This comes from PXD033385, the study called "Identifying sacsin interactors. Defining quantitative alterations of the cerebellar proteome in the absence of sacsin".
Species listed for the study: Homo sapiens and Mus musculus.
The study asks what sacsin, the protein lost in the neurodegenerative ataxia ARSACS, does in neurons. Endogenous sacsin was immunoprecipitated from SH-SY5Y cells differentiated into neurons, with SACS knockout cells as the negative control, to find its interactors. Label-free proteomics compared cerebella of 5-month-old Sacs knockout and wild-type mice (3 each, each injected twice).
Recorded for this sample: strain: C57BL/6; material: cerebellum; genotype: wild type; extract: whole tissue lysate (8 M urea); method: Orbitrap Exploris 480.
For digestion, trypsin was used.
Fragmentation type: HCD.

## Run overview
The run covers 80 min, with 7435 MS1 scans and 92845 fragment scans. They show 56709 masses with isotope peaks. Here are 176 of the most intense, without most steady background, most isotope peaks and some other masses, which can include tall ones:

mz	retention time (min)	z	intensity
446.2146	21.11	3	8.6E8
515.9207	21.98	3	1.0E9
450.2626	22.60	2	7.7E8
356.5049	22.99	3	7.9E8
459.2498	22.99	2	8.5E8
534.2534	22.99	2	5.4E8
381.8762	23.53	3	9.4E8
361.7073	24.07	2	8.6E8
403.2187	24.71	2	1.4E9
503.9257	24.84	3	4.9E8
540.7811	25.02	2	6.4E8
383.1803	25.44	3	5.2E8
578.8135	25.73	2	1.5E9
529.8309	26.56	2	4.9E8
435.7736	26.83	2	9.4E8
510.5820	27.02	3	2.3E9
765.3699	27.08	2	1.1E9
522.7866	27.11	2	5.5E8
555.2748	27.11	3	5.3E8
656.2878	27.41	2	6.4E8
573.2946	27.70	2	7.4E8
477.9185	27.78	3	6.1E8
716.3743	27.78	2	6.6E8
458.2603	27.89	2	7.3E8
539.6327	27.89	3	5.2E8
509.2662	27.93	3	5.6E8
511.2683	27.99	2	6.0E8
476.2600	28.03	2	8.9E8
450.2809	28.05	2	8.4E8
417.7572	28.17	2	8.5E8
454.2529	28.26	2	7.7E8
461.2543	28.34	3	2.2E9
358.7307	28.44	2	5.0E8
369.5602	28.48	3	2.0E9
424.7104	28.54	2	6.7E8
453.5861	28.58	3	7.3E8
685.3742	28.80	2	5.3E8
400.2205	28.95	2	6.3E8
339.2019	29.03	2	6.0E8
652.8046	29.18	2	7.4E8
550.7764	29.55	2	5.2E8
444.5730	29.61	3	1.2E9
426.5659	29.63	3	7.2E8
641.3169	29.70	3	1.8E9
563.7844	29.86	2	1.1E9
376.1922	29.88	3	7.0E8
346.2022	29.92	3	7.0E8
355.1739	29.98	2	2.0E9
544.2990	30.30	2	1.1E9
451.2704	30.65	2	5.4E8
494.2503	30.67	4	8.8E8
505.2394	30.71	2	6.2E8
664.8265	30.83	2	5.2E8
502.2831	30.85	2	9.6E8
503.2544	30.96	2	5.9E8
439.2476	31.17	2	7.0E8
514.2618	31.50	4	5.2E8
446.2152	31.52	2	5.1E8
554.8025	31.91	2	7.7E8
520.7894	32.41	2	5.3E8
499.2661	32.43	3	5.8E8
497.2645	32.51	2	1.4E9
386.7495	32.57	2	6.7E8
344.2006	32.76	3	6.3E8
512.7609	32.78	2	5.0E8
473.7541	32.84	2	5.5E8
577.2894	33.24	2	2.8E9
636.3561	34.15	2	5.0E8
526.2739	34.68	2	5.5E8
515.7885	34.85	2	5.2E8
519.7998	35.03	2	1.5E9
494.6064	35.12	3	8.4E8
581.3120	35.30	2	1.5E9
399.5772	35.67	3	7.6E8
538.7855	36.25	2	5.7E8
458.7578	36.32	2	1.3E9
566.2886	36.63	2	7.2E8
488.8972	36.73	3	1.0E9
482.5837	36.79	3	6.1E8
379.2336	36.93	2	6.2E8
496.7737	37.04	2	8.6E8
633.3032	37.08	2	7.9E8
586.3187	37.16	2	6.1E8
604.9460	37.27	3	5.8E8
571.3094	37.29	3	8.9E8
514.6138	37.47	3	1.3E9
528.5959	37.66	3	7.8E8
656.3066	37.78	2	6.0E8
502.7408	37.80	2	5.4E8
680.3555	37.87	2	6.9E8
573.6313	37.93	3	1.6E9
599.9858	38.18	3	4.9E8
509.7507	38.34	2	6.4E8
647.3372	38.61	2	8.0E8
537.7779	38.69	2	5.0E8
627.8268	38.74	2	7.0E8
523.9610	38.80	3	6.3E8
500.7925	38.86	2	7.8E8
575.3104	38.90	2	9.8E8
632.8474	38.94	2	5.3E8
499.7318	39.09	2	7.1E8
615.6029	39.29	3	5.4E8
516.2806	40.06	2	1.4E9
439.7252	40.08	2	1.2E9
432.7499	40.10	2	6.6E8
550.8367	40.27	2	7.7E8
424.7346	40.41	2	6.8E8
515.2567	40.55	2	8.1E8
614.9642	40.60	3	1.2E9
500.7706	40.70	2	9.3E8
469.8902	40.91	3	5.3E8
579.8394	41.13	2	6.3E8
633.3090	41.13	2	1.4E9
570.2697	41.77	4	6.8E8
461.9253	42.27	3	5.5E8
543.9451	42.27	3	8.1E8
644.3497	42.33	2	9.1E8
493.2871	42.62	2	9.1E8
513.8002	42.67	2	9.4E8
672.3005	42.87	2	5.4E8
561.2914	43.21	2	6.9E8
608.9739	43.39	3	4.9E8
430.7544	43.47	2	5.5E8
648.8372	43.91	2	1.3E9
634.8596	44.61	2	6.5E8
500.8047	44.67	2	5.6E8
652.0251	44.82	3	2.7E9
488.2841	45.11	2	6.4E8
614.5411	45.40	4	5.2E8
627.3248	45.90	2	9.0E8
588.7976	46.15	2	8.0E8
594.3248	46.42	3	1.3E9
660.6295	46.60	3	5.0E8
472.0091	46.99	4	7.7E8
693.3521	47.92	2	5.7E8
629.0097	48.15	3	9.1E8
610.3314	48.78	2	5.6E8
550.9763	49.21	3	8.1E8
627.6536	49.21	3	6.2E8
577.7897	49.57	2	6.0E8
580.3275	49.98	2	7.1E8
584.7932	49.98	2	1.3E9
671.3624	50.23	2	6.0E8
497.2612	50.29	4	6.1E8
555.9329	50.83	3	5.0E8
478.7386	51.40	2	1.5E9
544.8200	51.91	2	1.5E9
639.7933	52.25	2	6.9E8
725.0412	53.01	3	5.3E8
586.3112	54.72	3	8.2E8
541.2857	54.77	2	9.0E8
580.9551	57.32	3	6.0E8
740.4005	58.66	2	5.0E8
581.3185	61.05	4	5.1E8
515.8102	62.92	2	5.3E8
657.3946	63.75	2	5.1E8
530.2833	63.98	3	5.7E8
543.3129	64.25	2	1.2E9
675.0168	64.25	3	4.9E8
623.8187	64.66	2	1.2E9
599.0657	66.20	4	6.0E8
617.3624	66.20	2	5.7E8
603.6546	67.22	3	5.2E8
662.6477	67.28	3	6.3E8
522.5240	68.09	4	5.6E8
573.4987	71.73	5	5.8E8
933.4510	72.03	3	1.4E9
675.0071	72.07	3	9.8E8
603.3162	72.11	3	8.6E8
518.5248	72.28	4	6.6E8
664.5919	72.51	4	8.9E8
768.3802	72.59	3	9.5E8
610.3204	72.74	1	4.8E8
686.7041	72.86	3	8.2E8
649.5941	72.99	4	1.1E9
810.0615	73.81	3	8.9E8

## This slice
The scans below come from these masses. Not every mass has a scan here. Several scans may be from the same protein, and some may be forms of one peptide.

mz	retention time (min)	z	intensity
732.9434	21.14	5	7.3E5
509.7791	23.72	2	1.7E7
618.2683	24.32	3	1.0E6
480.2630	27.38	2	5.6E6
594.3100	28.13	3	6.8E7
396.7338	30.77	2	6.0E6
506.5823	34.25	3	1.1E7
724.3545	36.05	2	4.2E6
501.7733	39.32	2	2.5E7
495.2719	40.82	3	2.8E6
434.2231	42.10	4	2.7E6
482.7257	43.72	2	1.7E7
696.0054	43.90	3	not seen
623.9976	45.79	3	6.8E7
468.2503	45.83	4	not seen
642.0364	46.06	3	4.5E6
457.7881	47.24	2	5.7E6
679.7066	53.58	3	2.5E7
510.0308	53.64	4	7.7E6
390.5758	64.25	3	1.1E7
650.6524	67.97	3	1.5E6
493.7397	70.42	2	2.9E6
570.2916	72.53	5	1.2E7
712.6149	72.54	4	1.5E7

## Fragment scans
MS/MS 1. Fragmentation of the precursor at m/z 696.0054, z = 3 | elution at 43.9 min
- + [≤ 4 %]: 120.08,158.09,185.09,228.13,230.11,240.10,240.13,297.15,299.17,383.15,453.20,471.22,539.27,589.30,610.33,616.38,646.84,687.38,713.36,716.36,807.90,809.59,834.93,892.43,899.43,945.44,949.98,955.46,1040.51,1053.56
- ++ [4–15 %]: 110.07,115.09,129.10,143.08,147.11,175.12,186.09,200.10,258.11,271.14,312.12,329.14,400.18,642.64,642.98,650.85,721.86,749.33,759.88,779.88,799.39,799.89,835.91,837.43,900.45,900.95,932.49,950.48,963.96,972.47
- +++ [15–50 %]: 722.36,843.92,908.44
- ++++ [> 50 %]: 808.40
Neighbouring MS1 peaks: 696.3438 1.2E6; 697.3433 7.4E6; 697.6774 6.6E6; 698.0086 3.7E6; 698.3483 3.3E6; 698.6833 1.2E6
Top hit: AAQEAPSMPRDNMASLIQR
Probability: 90%
Close rivals: none
Assignments: a2 115.09, b2 143.08, y1-17 158.09, y1 175.12, internal PS 185.09, internal AQ 200.10, internal QE-28 230.11, internal QE-18 240.10, internal QE 258.11, b3 271.14, internal AQE 329.14, b4-17 383.15, b4 400.18, b5-18 453.20, b5 471.22, y5 616.38, y11^2+ 650.85, y12^2+ 716.36, y13^2+ 759.88, y14-18^2+ 799.39, y14-17^2+ 799.89, y14^2+ 808.40, y15-18^2+ 834.93, y15^2+ 843.92, b17^2+ 892.43, y16-18^2+ 899.43, y16^2+ 908.44, y17-17^2+ 963.96, y17^2+ 972.47

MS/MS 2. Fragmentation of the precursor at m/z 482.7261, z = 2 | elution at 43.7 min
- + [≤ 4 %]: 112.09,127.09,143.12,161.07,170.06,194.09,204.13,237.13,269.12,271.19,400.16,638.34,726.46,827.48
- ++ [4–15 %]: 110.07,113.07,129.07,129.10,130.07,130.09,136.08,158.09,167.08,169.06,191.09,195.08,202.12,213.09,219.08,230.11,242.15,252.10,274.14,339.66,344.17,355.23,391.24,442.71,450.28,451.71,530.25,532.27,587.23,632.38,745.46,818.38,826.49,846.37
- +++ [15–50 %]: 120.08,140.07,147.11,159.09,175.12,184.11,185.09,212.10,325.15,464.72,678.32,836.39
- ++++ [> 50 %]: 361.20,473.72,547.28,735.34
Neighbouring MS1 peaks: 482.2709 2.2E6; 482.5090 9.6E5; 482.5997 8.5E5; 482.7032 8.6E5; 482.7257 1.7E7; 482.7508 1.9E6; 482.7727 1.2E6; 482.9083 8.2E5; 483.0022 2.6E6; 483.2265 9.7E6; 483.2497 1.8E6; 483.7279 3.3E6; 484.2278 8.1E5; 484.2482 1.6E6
Top hit: QTGMWWR
Probability: 99%
Close rivals: none
Assignments: imm R-17 112.09, y1-17 158.09, imm W 159.09, y1 175.12, a2 202.12, b2-18 212.10, b2-17 213.09, b2 230.11, b3-18 269.12, y4^2+ 339.66, y2-17 344.17, y2 361.20, b4-18 400.16, prec-18^2+ 473.72, y3-17 530.25, y3 547.28, b5-17 587.23, y4 678.32, y5 735.34, y6-18 818.38, y6 836.39

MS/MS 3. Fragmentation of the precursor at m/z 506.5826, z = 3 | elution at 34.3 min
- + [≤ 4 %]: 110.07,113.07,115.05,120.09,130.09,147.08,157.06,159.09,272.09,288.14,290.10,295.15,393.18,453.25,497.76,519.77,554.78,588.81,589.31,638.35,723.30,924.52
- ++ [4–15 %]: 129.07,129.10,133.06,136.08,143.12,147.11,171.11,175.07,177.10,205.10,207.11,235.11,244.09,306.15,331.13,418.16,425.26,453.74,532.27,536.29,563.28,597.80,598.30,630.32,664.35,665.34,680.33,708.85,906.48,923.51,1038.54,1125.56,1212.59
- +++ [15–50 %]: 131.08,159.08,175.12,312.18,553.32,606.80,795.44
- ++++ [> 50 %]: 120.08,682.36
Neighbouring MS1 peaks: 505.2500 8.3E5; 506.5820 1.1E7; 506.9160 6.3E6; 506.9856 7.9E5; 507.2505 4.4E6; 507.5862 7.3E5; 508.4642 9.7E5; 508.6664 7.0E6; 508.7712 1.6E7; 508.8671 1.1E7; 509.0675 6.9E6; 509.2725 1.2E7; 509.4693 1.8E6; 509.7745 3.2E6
Top hit: TGFSSDQIEQLHR
Probability: 99%
Close rivals: none
Assignments: imm H 110.07, imm F 120.08, a2 131.08, internal SS-28 147.08, internal SS-18 157.06, b2 159.08, internal SS 175.07, y1 175.12, internal GF-28 177.10, internal GF 205.10, internal FS-28 207.11, internal FS 235.11, internal DQ 244.09, internal SSD-18 272.09, b3-18 288.14, internal SSD 290.10, y2-17 295.15, b3 306.15, y2 312.18, internal SDQ 331.13, b4 393.18, internal SSDQ 418.16, y3 425.26, y7-18^2+ 453.25, y7-17^2+ 453.74, y8^2+ 519.77, y4-17 536.29, y4 553.32, y9-17^2+ 554.78, y9^2+ 563.28, y10-18^2+ 597.80, y10-17^2+ 598.30, y10^2+ 606.80, y5-18 664.35, y5-17 665.34, y11^2+ 680.33, y5 682.36, y12^2+ 708.85, b7 723.30, y6 795.44, y7-17 906.48, y7 923.51, y8 1038.54, y9 1125.56, y10 1212.59

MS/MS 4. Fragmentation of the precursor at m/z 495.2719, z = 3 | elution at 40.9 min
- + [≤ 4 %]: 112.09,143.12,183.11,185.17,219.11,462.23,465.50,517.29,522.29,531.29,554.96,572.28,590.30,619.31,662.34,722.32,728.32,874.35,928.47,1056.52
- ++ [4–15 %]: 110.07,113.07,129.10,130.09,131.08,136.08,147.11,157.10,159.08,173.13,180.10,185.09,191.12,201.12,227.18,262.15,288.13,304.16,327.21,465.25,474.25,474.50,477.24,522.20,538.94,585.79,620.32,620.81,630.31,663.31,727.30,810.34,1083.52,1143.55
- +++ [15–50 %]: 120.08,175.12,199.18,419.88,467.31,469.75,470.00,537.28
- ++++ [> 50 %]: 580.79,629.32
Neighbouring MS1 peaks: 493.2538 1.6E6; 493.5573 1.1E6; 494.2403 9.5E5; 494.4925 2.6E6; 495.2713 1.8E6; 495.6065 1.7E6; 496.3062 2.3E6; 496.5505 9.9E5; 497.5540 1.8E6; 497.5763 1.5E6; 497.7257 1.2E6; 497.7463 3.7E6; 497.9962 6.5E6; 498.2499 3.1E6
Top hit: LIPSGAGREWLER
Probability: 90%
Close rivals: none
Assignments: imm R-17 112.09, y1 175.12, a2 199.18, b2 227.18, y2 304.16, y11^3+ 419.88, y9^2+ 537.28, y10-17^2+ 572.28, y10^2+ 580.79, y11-18^2+ 620.32, y11-17^2+ 620.81, y11^2+ 629.32, y9-17 1056.52, y10-17 1143.55

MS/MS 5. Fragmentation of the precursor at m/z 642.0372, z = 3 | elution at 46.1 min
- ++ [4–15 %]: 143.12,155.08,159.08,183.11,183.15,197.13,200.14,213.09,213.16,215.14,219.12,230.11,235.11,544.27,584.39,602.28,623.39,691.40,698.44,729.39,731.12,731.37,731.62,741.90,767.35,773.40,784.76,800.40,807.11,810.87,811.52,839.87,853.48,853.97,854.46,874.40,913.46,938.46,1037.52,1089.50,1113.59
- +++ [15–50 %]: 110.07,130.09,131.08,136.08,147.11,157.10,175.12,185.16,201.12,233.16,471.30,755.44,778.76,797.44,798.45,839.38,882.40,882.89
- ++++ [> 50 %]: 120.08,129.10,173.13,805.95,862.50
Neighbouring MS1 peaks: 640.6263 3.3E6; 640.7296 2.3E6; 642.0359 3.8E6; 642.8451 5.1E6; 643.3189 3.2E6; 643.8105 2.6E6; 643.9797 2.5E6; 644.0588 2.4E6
Top hit: SLLTQVRAEDLNIAPRK
Probability: 99%
Close rivals: none
Assignments: y1-18 129.10, y1-17 130.09, y1 147.11, a2 173.13, b2-18 183.11, internal LT-18 197.13, b2 201.12, internal LT 215.14, internal TQ 230.11, y4 471.30, y5 584.39, y12^2+ 691.40, y6 698.44, y13^2+ 755.44, y14-17^2+ 797.44, y14^2+ 805.95, y7 811.52, y15-18^2+ 853.48, y15-17^2+ 853.97, y15^2+ 862.50, b10 1113.59

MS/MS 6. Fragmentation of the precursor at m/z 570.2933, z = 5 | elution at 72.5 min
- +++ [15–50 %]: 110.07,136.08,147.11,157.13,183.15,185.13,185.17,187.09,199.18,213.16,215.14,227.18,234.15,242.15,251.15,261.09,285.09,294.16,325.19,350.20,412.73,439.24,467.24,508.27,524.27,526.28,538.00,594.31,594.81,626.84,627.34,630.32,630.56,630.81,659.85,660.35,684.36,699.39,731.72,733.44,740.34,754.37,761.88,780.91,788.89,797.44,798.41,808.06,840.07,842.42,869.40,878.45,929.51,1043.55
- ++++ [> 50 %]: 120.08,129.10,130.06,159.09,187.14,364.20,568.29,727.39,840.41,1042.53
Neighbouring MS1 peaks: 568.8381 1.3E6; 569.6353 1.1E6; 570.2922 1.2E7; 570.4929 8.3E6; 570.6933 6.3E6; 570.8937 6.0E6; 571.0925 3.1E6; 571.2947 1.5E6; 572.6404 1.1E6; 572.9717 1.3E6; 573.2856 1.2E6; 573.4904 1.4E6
Top hit: RYFTWDPTRFPQPLNMLEHLASK
Probability: 90%
Close rivals: none
Assignments: imm H 110.07, imm F 120.08, y1-18 129.10, imm Y 136.08, y1 147.11, imm W 159.09, y2 234.15, internal PLN 325.19, a3 439.24, b3 467.24, b4 568.29, y11^2+ 626.84, y17^3+ 660.35, y6 684.36, internal PTRFPQ 727.39, b5 754.37, y7 797.44, b6 869.40, y9 1042.53

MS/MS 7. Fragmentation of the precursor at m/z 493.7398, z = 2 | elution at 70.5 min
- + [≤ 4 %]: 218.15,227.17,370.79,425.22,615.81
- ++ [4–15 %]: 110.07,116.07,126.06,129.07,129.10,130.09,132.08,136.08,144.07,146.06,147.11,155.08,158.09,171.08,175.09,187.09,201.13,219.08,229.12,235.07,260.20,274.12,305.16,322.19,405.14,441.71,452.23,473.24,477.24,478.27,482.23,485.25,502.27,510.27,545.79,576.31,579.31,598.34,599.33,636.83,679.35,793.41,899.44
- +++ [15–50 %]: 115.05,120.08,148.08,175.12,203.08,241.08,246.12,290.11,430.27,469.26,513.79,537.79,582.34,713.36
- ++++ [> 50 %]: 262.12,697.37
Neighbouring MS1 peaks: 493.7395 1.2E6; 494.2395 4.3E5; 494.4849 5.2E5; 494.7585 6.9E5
Top hit: SW[+15.9949]DIFFR
Probability: 75%
Close rivals: none
Assignments: imm F 120.08, y1-17 158.09, y1 175.12, internal DI-28 201.13, internal DI 229.12, a2 262.12, b2 290.11, y2-17 305.16, y2 322.19, b3 405.14, y6-17^2+ 441.71, y3-17 452.23, y3 469.26, y4 582.34, y5-18 679.35, y5 697.37, y6 899.44

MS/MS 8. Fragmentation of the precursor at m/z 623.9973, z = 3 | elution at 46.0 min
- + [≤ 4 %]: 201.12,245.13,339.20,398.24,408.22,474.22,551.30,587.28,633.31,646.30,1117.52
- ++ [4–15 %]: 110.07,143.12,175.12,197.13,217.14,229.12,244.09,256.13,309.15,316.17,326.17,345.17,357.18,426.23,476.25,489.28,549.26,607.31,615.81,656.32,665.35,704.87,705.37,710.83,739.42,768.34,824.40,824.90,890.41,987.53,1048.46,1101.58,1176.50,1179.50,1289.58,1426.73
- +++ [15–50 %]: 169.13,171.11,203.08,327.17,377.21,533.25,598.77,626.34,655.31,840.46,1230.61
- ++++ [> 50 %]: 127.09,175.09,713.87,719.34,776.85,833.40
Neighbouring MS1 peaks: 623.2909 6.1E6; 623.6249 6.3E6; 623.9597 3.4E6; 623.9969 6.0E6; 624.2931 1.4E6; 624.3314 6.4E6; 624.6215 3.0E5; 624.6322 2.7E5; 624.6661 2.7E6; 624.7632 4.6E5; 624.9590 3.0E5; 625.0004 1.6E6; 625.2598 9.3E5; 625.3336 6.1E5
Top hit: VASSVPVENFTIHGGLSR
Probability: 99%
Close rivals: none
Assignments: imm H 110.07, a2 143.12, b2 171.11, y1 175.12, internal PVE 326.17, b4-18 327.17, b4 345.17, b5-18 426.23, internal NFTI 476.25, y5 489.28, y10^2+ 551.30, internal PVENF 587.28, y11-17^2+ 607.31, y11^2+ 615.81, y6 626.34, y12^2+ 665.35, y13-18^2+ 704.87, y13-17^2+ 705.37, y13^2+ 713.87, y7 739.42, y8 840.46, y9 987.53, y10 1101.58, y11 1230.61, y13 1426.73

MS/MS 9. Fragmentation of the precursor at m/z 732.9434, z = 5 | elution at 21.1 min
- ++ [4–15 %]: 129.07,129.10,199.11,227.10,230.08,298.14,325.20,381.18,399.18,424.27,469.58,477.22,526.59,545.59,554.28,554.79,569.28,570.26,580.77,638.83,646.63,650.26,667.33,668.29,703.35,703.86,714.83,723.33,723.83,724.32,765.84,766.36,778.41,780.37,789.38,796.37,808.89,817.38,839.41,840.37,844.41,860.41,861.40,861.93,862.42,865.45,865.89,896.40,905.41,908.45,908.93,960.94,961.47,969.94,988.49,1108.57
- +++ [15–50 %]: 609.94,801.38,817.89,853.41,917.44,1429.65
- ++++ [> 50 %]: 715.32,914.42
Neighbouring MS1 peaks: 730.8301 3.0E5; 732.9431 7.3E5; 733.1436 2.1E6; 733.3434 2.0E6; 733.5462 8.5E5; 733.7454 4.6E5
Top hit: APRVPQESKDPAEGN[+0.9840]GAQPEATPGDGDKPEETQEK
Probability: 95%
Close rivals: none
Assignments: internal GA 129.07, y1-18 129.10, internal TP 199.11, internal PE 227.10, internal GN[+0.9840]G 230.08, internal PAE 298.14, b3 325.20, internal PEAT 399.18, b4 424.27, y13^3+ 477.22, b15^3+ 526.59, b16^3+ 545.59, b10^2+ 554.79, b17^3+ 569.28, internal PGDGDK 570.26, y10^2+ 580.77, y17^3+ 609.94, b12^2+ 638.83, b13^2+ 703.35, b13^2+ 13C 703.86, y13^2+ 715.32, y14^2+ 765.84, b7 778.41, b15-18^2+ 780.37, b15^2+ 789.38, y15^2+ 801.38, b16-18^2+ 808.89, b16^2+ 817.89, b17-18^2+ 844.41, b17^2+ 853.41, y7 860.41, b8 865.45, y16^2+ 865.89, y17-18^2+ 905.41, b18-18^2+ 908.45, b18-17^2+ 908.93, y17^2+ 914.42, b18^2+ 917.44, y18-17^2+ 969.94, y8 988.49, b10 1108.57, y13 1429.65

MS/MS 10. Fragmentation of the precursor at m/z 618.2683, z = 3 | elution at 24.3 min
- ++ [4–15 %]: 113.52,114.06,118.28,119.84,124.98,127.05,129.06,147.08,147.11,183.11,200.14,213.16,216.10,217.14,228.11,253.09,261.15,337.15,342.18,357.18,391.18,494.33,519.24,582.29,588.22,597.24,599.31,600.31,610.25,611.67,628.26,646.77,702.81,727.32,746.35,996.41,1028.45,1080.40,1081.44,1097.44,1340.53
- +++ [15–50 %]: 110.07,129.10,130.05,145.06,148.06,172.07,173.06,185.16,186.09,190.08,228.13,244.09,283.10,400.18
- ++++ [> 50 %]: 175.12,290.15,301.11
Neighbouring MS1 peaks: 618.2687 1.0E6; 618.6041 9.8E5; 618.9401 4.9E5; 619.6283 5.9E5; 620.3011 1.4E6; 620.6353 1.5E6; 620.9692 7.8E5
Top hit: DGQVINETSQH[+15.9949]HDDLE
Probability: 70%
Close rivals: none
Assignments: imm H 110.07, y1-18 130.05, a2 145.06, y1 148.06, b2 173.06, y2 261.15, b3-18 283.10, b3 301.11, internal INE 357.18, b4 400.18, y5-18 610.25, y5 628.26, y12^2+ 727.32, y8 996.41, y9 1097.44, y11 1340.53

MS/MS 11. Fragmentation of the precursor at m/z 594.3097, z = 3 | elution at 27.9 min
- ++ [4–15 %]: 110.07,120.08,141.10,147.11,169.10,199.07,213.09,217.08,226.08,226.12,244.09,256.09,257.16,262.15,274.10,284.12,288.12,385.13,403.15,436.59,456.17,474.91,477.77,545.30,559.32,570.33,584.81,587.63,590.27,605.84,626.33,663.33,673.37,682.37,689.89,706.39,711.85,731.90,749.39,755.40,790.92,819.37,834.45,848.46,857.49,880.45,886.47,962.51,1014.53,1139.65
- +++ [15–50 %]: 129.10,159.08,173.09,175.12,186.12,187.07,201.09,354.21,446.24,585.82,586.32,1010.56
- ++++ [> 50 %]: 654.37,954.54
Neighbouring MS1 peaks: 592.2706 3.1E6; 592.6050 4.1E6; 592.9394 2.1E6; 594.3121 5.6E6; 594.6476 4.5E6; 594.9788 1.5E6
Top hit: DASEAPAGKPALQVPSSR
Probability: 99%
Close rivals: none
Assignments: internal AP-28 141.10, a2 159.08, internal AP 169.10, internal EA-28 173.09, y1 175.12, internal GK 186.12, b2 187.07, internal SE-18 199.07, internal EA 201.09, internal SE 217.08, internal PAG 226.12, b3-18 256.09, internal AGK 257.16, y2 262.15, b3 274.10, internal ASE 288.12, internal PAGK 354.21, b4-18 385.13, b4 403.15, y4 446.24, b5-18 456.17, y9^2+ 477.77, y5 545.30, y11^2+ 570.33, y13^2+ 654.37, y14^2+ 689.89, y8 857.49, y9 954.54, y11 1139.65

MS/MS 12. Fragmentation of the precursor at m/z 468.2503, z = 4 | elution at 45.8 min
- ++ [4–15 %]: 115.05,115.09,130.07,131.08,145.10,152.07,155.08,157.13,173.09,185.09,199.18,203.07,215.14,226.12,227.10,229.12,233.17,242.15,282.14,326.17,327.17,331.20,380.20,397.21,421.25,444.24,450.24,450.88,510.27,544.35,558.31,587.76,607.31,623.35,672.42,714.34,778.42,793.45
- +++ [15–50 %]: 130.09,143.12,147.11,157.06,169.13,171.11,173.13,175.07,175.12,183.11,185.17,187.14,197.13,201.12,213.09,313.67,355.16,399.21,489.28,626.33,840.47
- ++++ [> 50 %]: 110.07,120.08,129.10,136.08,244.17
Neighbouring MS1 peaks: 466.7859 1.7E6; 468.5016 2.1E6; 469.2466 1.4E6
Same neutral mass as scan 8, in a different charge state and at about the same time. Recurring here: scan 8's b2, y1, y5, y6 and y8.
Top hit: VASSVPVENFTIHGGLSR
Probability: 90%
Close rivals: none
Assignments: imm H 110.07, imm F 120.08, a2 143.12, b2 171.11, y1 175.12, y6^2+ 313.67, internal PVE 326.17, b4-18 327.17, b5 444.24, y5 489.28, y6 626.33, y8 840.47

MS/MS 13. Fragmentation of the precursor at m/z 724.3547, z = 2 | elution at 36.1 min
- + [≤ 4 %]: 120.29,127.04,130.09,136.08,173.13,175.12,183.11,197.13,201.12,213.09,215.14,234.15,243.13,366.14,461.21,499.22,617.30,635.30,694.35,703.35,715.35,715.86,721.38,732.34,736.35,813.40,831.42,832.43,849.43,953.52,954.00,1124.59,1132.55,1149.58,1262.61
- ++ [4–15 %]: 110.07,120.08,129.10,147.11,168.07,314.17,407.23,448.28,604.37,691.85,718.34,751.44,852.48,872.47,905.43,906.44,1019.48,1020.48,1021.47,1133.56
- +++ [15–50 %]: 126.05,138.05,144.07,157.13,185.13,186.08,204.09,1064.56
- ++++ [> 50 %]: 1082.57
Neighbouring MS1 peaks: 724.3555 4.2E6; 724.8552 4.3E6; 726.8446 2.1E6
Top hit: ETTFGVTLSK, carrying O-linked sugar of composition HexNAc1Hex1 (+365.132 Da) at an undetermined site
Probability: 90%
Close rivals: none
Assignments: imm F 120.08, y1-18 129.10, y1-17 130.09, HexNAc fragment oxonium 138.05, HexNAc fragment oxonium 144.07, y1 147.11, HexNAc-2H2O oxonium 168.07, internal VT-28 173.13, internal VT-18 183.11, HexNAc-H2O oxonium 186.08, internal TL-18 197.13, internal VT 201.12, HexNAc oxonium 204.09, b2-18 213.09, internal TL 215.14, y2 234.15, HexHexNAc oxonium 366.14, y4 448.28, y6 604.37, b6-18 617.30, b6 635.30, b7-18 718.34, b7 736.35, y7 751.44, b8-18 831.42, b8 849.43, y8 852.48, y9 953.52, Y0 1082.57

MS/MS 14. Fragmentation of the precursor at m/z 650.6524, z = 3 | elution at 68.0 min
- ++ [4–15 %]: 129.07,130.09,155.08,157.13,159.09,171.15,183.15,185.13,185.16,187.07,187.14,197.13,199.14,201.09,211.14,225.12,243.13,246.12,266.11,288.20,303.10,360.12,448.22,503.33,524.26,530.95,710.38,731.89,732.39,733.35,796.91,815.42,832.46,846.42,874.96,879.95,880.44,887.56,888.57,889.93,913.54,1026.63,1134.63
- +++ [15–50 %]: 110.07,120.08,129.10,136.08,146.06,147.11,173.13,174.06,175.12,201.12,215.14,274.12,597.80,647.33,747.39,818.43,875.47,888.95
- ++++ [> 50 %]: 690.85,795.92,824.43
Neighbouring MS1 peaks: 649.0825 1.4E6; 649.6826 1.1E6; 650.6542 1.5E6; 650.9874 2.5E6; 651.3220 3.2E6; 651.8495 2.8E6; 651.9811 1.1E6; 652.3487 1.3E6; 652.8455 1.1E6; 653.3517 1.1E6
Top hit: [+42.0106]-MEGPLSVFGDRSTGEAVR
Probability: 99%
Close rivals: none
Assignments: imm F 120.08, a1 146.06, internal GP 155.08, internal LS-28 173.13, b1 174.06, y1 175.12, internal PL-28 183.15, internal EG 187.07, internal EA 201.09, internal LS 201.12, internal PL 211.14, b2 303.10, b3 360.12, y10^2+ 524.26, y15^3+ 530.95, y11^2+ 597.80, y12^2+ 647.33, y13^2+ 690.85, y14^2+ 747.39, y15^2+ 795.92, y16-18^2+ 815.42, y16^2+ 824.43, y8 875.47, y17-18^2+ 879.95, y17-18^2+ 13C 880.44, y17^2+ 888.95

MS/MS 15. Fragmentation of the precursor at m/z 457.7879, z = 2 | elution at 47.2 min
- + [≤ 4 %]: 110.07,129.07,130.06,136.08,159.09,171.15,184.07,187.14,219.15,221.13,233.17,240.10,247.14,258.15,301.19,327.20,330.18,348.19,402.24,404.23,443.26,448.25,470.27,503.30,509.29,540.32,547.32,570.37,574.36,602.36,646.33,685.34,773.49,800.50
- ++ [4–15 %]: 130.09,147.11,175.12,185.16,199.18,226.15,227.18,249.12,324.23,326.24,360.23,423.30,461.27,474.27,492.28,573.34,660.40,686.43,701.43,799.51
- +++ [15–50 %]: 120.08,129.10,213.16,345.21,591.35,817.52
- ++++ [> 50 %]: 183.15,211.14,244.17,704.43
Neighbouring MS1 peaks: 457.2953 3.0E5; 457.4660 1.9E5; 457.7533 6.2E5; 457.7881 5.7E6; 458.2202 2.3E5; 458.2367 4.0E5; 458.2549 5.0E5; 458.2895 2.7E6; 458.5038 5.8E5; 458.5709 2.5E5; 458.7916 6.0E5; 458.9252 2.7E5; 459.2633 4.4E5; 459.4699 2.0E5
Top hit: PLIVFTPK
Probability: 99%
Close rivals: none
Assignments: imm F 120.08, y1-18 129.10, y1-17 130.09, y1 147.11, a2 183.15, internal IV-28 185.16, internal LI-28 199.18, b2 211.14, internal IV 213.16, internal VF-28 219.15, internal FT-28 221.13, y2-18 226.15, internal LI 227.18, y2 244.17, internal VF 247.14, internal FT 249.12, b3 324.23, internal LIV 326.24, y3-18 327.20, internal VFT-18 330.18, y3 345.21, internal VFT 348.19, internal IVF 360.23, b4 423.30, internal IVFT 461.27, y4-18 474.27, y4 492.28, b5 570.37, y5-18 573.34, y5 591.35, y6-18 686.43, y6 704.43, y7-18 799.51, y7 817.52

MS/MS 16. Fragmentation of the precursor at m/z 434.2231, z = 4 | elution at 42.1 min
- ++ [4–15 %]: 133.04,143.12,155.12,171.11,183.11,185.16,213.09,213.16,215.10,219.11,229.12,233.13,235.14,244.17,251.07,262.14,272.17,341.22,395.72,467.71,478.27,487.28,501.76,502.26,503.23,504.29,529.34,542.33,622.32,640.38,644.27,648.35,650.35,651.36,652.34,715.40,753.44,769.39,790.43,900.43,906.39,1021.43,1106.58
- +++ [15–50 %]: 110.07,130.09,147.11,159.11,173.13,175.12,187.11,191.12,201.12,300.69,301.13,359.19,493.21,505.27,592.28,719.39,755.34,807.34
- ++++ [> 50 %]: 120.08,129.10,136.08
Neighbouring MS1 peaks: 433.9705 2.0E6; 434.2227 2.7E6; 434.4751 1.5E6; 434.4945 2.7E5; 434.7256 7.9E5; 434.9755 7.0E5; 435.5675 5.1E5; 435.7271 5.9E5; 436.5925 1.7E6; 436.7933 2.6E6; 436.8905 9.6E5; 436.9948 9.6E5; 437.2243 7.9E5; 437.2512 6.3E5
Top hit: IDVYHYEVDIKPDK
Probability: 99%
Close rivals: none
Assignments: imm H 110.07, y1-18 129.10, y1-17 130.09, imm Y 136.08, y1 147.11, a2 201.12, b2 229.12, y4-18^2+ 235.14, y2 262.14, y5^2+ 300.69, y3 359.19, y4 487.28, y10^2+ 622.32, y6 715.40, y9 1106.58

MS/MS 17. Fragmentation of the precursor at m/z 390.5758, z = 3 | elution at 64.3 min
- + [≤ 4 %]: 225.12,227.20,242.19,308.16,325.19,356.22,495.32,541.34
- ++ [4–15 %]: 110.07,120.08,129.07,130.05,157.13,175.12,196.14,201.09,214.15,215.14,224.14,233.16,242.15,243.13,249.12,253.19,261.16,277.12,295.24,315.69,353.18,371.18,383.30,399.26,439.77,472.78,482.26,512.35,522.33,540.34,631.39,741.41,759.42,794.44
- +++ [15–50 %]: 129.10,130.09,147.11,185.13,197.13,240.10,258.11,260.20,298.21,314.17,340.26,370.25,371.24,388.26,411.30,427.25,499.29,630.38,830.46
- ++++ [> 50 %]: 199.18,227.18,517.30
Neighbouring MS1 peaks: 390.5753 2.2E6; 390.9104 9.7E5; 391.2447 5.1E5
Top hit: ILLAELEQLK
Probability: 99%
Close rivals: none
Assignments: y1-18 129.10, y1-17 130.09, y1 147.11, internal LA-28 157.13, internal LA 185.13, a2 199.18, internal AE 201.09, internal QL-28 214.15, internal EL-28 215.14, internal EL-18 225.12, b2 227.18, internal EQ-18 240.10, internal QL 242.15, y2-18 242.19, internal EL 243.13, internal EQ 258.11, y2 260.20, internal LLA 298.21, internal LAE 314.17, y5^2+ 315.69, b3 340.26, y3-18 370.25, a4 383.30, y3 388.26, b4 411.30, internal LLAE 427.25, y4-18 499.29, y4 517.30, b5-18 522.33, b5 540.34, y5 630.38, y6-18 741.41, y6 759.42, y7 830.46

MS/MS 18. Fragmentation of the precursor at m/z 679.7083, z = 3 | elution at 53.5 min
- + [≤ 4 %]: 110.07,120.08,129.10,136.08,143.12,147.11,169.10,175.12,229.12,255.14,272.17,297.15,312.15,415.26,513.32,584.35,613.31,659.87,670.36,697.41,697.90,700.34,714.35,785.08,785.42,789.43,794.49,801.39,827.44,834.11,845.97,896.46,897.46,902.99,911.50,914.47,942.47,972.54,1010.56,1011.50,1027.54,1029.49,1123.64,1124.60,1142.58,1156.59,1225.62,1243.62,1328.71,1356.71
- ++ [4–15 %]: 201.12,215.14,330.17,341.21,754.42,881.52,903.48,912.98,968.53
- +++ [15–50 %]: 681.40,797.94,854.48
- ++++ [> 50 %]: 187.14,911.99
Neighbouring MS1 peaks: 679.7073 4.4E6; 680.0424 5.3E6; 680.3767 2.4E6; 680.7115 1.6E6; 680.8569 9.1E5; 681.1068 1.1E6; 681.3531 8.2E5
Top hit: TLDISNNRLESLPAQLPR
Probability: 99%
Close rivals: none
Assignments: internal PA 169.10, y1 175.12, a2 187.14, internal IS 201.12, b2 215.14, internal LD 229.12, y2-17 255.14, y2 272.17, internal PAQ 297.15, b3-18 312.15, b3 330.17, y6^2+ 341.21, y4 513.32, y5 584.35, b11-18^2+ 613.31, y6 681.40, y13^2+ 754.42, y14-17^2+ 789.43, y7 794.49, y14^2+ 797.94, y15-17^2+ 845.97, y15^2+ 854.48, y8 881.52, b8-18 896.46, y16-18^2+ 902.99, y16-17^2+ 903.48, y16^2+ 911.99, b8 914.47, y17^2+ 968.53, y9 1010.56, b9 1027.54, y10 1123.64, b10 1156.59, b11-18 1225.62, b11 1243.62, a12 1328.71, b12 1356.71

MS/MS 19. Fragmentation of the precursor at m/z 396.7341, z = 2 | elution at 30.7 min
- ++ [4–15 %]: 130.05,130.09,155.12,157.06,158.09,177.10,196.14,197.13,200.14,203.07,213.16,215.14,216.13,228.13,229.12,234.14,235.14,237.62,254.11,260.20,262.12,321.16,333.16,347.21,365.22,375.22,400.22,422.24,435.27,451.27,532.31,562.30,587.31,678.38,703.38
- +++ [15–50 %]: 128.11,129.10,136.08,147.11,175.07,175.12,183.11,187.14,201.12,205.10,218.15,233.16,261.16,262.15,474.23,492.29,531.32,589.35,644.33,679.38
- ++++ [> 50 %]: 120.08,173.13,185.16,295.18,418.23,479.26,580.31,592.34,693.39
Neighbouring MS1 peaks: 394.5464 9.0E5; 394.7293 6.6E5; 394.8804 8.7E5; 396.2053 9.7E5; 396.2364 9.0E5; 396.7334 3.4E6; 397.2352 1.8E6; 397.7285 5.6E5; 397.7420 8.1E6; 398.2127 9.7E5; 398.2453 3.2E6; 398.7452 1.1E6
Top hit: VTIGGFAK
Probability: 99%
Close rivals: none
Assignments: imm F 120.08, y1-18 129.10, y1-17 130.09, y1 147.11, a2 173.13, b2-18 183.11, y2-18 200.14, b2 201.12, y2 218.15, internal IGG 228.13, internal GGF 262.12, internal GGFA 333.16, y3-18 347.21, y3 365.22, y4 422.24, y5 479.26, y6 592.34, y7 693.39

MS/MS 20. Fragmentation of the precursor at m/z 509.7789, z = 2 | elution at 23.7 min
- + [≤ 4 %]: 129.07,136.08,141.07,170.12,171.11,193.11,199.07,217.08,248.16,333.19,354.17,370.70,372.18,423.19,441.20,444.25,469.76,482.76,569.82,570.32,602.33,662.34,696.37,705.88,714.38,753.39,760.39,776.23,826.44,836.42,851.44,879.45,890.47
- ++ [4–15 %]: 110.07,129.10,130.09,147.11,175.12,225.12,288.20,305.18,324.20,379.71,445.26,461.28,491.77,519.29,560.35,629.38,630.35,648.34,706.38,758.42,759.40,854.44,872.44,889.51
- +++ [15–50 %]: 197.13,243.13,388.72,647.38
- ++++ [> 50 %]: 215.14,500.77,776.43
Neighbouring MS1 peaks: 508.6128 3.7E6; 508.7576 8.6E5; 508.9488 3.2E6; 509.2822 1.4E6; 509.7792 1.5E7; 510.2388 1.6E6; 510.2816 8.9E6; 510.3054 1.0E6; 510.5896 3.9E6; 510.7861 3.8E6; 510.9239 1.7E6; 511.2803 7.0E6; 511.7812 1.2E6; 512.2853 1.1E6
Top hit: ELEKSREK
Probability: 99%
Close rivals: none
Assignments: y1-18 129.10, y1-17 130.09, y1 147.11, a2 215.14, b2-18 225.12, b2 243.13, y5^2+ 324.20, b3-18 354.17, b3 372.18, y6-18^2+ 379.71, y6^2+ 388.72, y7^2+ 445.26, prec-18^2+ 500.77, y4 519.29, y5-18 629.38, y5-17 630.35, y5 647.38, y6-18 758.42, y6-17 759.40, y6 776.43, b7-18 854.44, b7 872.44, y7 889.51

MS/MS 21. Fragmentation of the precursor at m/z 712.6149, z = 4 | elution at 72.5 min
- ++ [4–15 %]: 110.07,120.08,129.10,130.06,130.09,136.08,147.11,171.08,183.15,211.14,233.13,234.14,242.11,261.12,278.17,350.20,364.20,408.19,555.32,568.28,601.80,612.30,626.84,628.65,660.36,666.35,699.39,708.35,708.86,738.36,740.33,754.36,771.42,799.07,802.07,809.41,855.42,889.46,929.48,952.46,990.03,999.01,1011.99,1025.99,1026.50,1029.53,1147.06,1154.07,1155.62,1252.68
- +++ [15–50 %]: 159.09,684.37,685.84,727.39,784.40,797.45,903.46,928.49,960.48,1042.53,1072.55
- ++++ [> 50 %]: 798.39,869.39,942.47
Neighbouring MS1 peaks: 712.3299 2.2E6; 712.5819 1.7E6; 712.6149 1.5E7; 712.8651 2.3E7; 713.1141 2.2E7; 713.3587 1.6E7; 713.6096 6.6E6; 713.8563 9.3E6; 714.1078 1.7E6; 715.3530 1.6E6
The same neutral mass as scan 6, at another charge and at about the same time. Recurring here: scan 6's b6, y1, y2, y6, y7, y9, y11^2+ and y17^3+.
Top hit: RYFTWDPTRFPQPLNMLEHLASK
Probability: 99%
Close rivals: none
Assignments: imm H 110.07, imm F 120.08, y1-18 129.10, y1-17 130.09, imm Y 136.08, y1 147.11, imm W 159.09, internal PL-28 183.15, internal PL 211.14, y2 234.14, y5^2+ 278.17, y5 555.32, b4 568.28, b9^2+ 612.30, y11^2+ 626.84, y17^3+ 660.36, y6-18 666.35, y6 684.37, b10^2+ 685.84, prec-17^4+ 708.35, internal PTRFPQ 727.39, b5 754.36, y7 797.45, b12^2+ 798.39, b6 869.39, b14^2+ 903.46, y8 928.49, b15^2+ 960.48, y17^2+ 990.03, b16^2+ 1025.99, y9 1042.53, b18^2+ 1147.06, y10 1155.62, y11 1252.68

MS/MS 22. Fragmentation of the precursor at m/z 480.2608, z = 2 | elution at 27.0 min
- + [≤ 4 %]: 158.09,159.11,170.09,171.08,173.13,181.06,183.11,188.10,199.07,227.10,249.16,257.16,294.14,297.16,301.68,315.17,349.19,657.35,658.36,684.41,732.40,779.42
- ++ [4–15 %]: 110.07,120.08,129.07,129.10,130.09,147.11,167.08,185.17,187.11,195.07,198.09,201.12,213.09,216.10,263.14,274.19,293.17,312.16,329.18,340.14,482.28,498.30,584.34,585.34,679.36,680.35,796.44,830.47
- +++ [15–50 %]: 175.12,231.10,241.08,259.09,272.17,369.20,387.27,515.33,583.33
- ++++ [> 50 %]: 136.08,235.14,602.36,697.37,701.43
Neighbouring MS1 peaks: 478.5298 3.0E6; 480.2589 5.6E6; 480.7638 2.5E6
Top hit: EEVSQLVR
Probability: 99%
Close rivals: none
Assignments: y1-17 158.09, internal VS-28 159.11, y1 175.12, internal VS 187.11, internal SQ-28 188.10, internal SQ-18 198.09, internal SQ 216.10, a2 231.10, b2-18 241.08, y2-17 257.16, b2 259.09, y2 274.19, y5-17^2+ 293.17, internal VSQ-18 297.16, y5^2+ 301.68, internal VSQ 315.17, internal SQL 329.18, y3 387.27, y4-17 498.30, y4 515.33, y5-17 585.34, y5 602.36, y6-17 684.41, y6 701.43, y7 830.47

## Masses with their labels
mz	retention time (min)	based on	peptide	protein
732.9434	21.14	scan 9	APRVPQESKDPAEGN[+0.9840]GAQPEATPGDGDKPEETQEK	Ganab
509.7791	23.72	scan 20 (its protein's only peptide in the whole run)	ELEKSREK	FAM133A (rests on one peptide)
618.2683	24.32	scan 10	DGQVINETSQH[+15.9949]HDDLE (uncertain)	Vim, if the peptide is right
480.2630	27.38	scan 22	EEVSQLVR	Trim46
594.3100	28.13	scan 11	DASEAPAGKPALQVPSSR	Wipf2
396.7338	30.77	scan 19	VTIGGFAK	Trim46
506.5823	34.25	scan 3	TGFSSDQIEQLHR	Tesc
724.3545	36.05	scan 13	ETTFGVTLSK with O-linked sugar of composition HexNAc1Hex1 (+365.132 Da) (unlocalised)	Omg
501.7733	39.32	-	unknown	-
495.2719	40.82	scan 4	LIPSGAGREWLER	Rabac1
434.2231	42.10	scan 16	IDVYHYEVDIKPDK	Ago1
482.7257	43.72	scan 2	QTGMWWR	Slc25a25
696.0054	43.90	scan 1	AAQEAPSMPRDNMASLIQR	Ado
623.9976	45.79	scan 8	VASSVPVENFTIHGGLSR	Ogdh
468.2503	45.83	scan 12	VASSVPVENFTIHGGLSR	Ogdh
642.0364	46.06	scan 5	SLLTQVRAEDLNIAPRK	Ado
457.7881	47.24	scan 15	PLIVFTPK	Ogdh
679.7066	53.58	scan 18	TLDISNNRLESLPAQLPR	Omg
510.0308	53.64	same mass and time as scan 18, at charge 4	TLDISNNRLESLPAQLPR	Omg
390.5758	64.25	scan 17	ILLAELEQLK	Vim
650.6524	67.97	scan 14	[+42.0106]-MEGPLSVFGDRSTGEAVR	Tcp1
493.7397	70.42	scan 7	SW[+15.9949]DIFFR (uncertain)	Ogdh, if the peptide is right
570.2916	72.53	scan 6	RYFTWDPTRFPQPLNMLEHLASK	Ganab
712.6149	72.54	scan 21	RYFTWDPTRFPQPLNMLEHLASK	Ganab

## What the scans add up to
- Scans 1 and 5: 2 peptides of 2-aminoethanethiol dioxygenase (Ado, A0AA74KTB8). These scans cover residues 20-38 and 70-86 of its 282 residues.
- Scans 6, 9 and 21: 2 peptides of Neutral alpha-glucosidase AB (Ganab, Q8BHN3). These scans cover residues 183-217 and 437-459 of its 944 residues.
- Scans 8, 12 and 15: 2 peptides of 2-oxoglutarate dehydrogenase complex component E1 (Ogdh, Q60597). These scans cover residues 620-637 and 853-860 of its 1023 residues. Scan 7 may belong here too.
- Scans 13 and 18: 2 peptides of Oligodendrocyte-myelin glycoprotein (Omg, Q63912). These scans cover residues 82-99 and 311-320 of its 440 residues.
- Scans 19 and 22: 2 peptides of Tripartite motif-containing protein 46 (Trim46, Q7TNM2). These scans cover residues 311-318 and 750-757 of its 759 residues.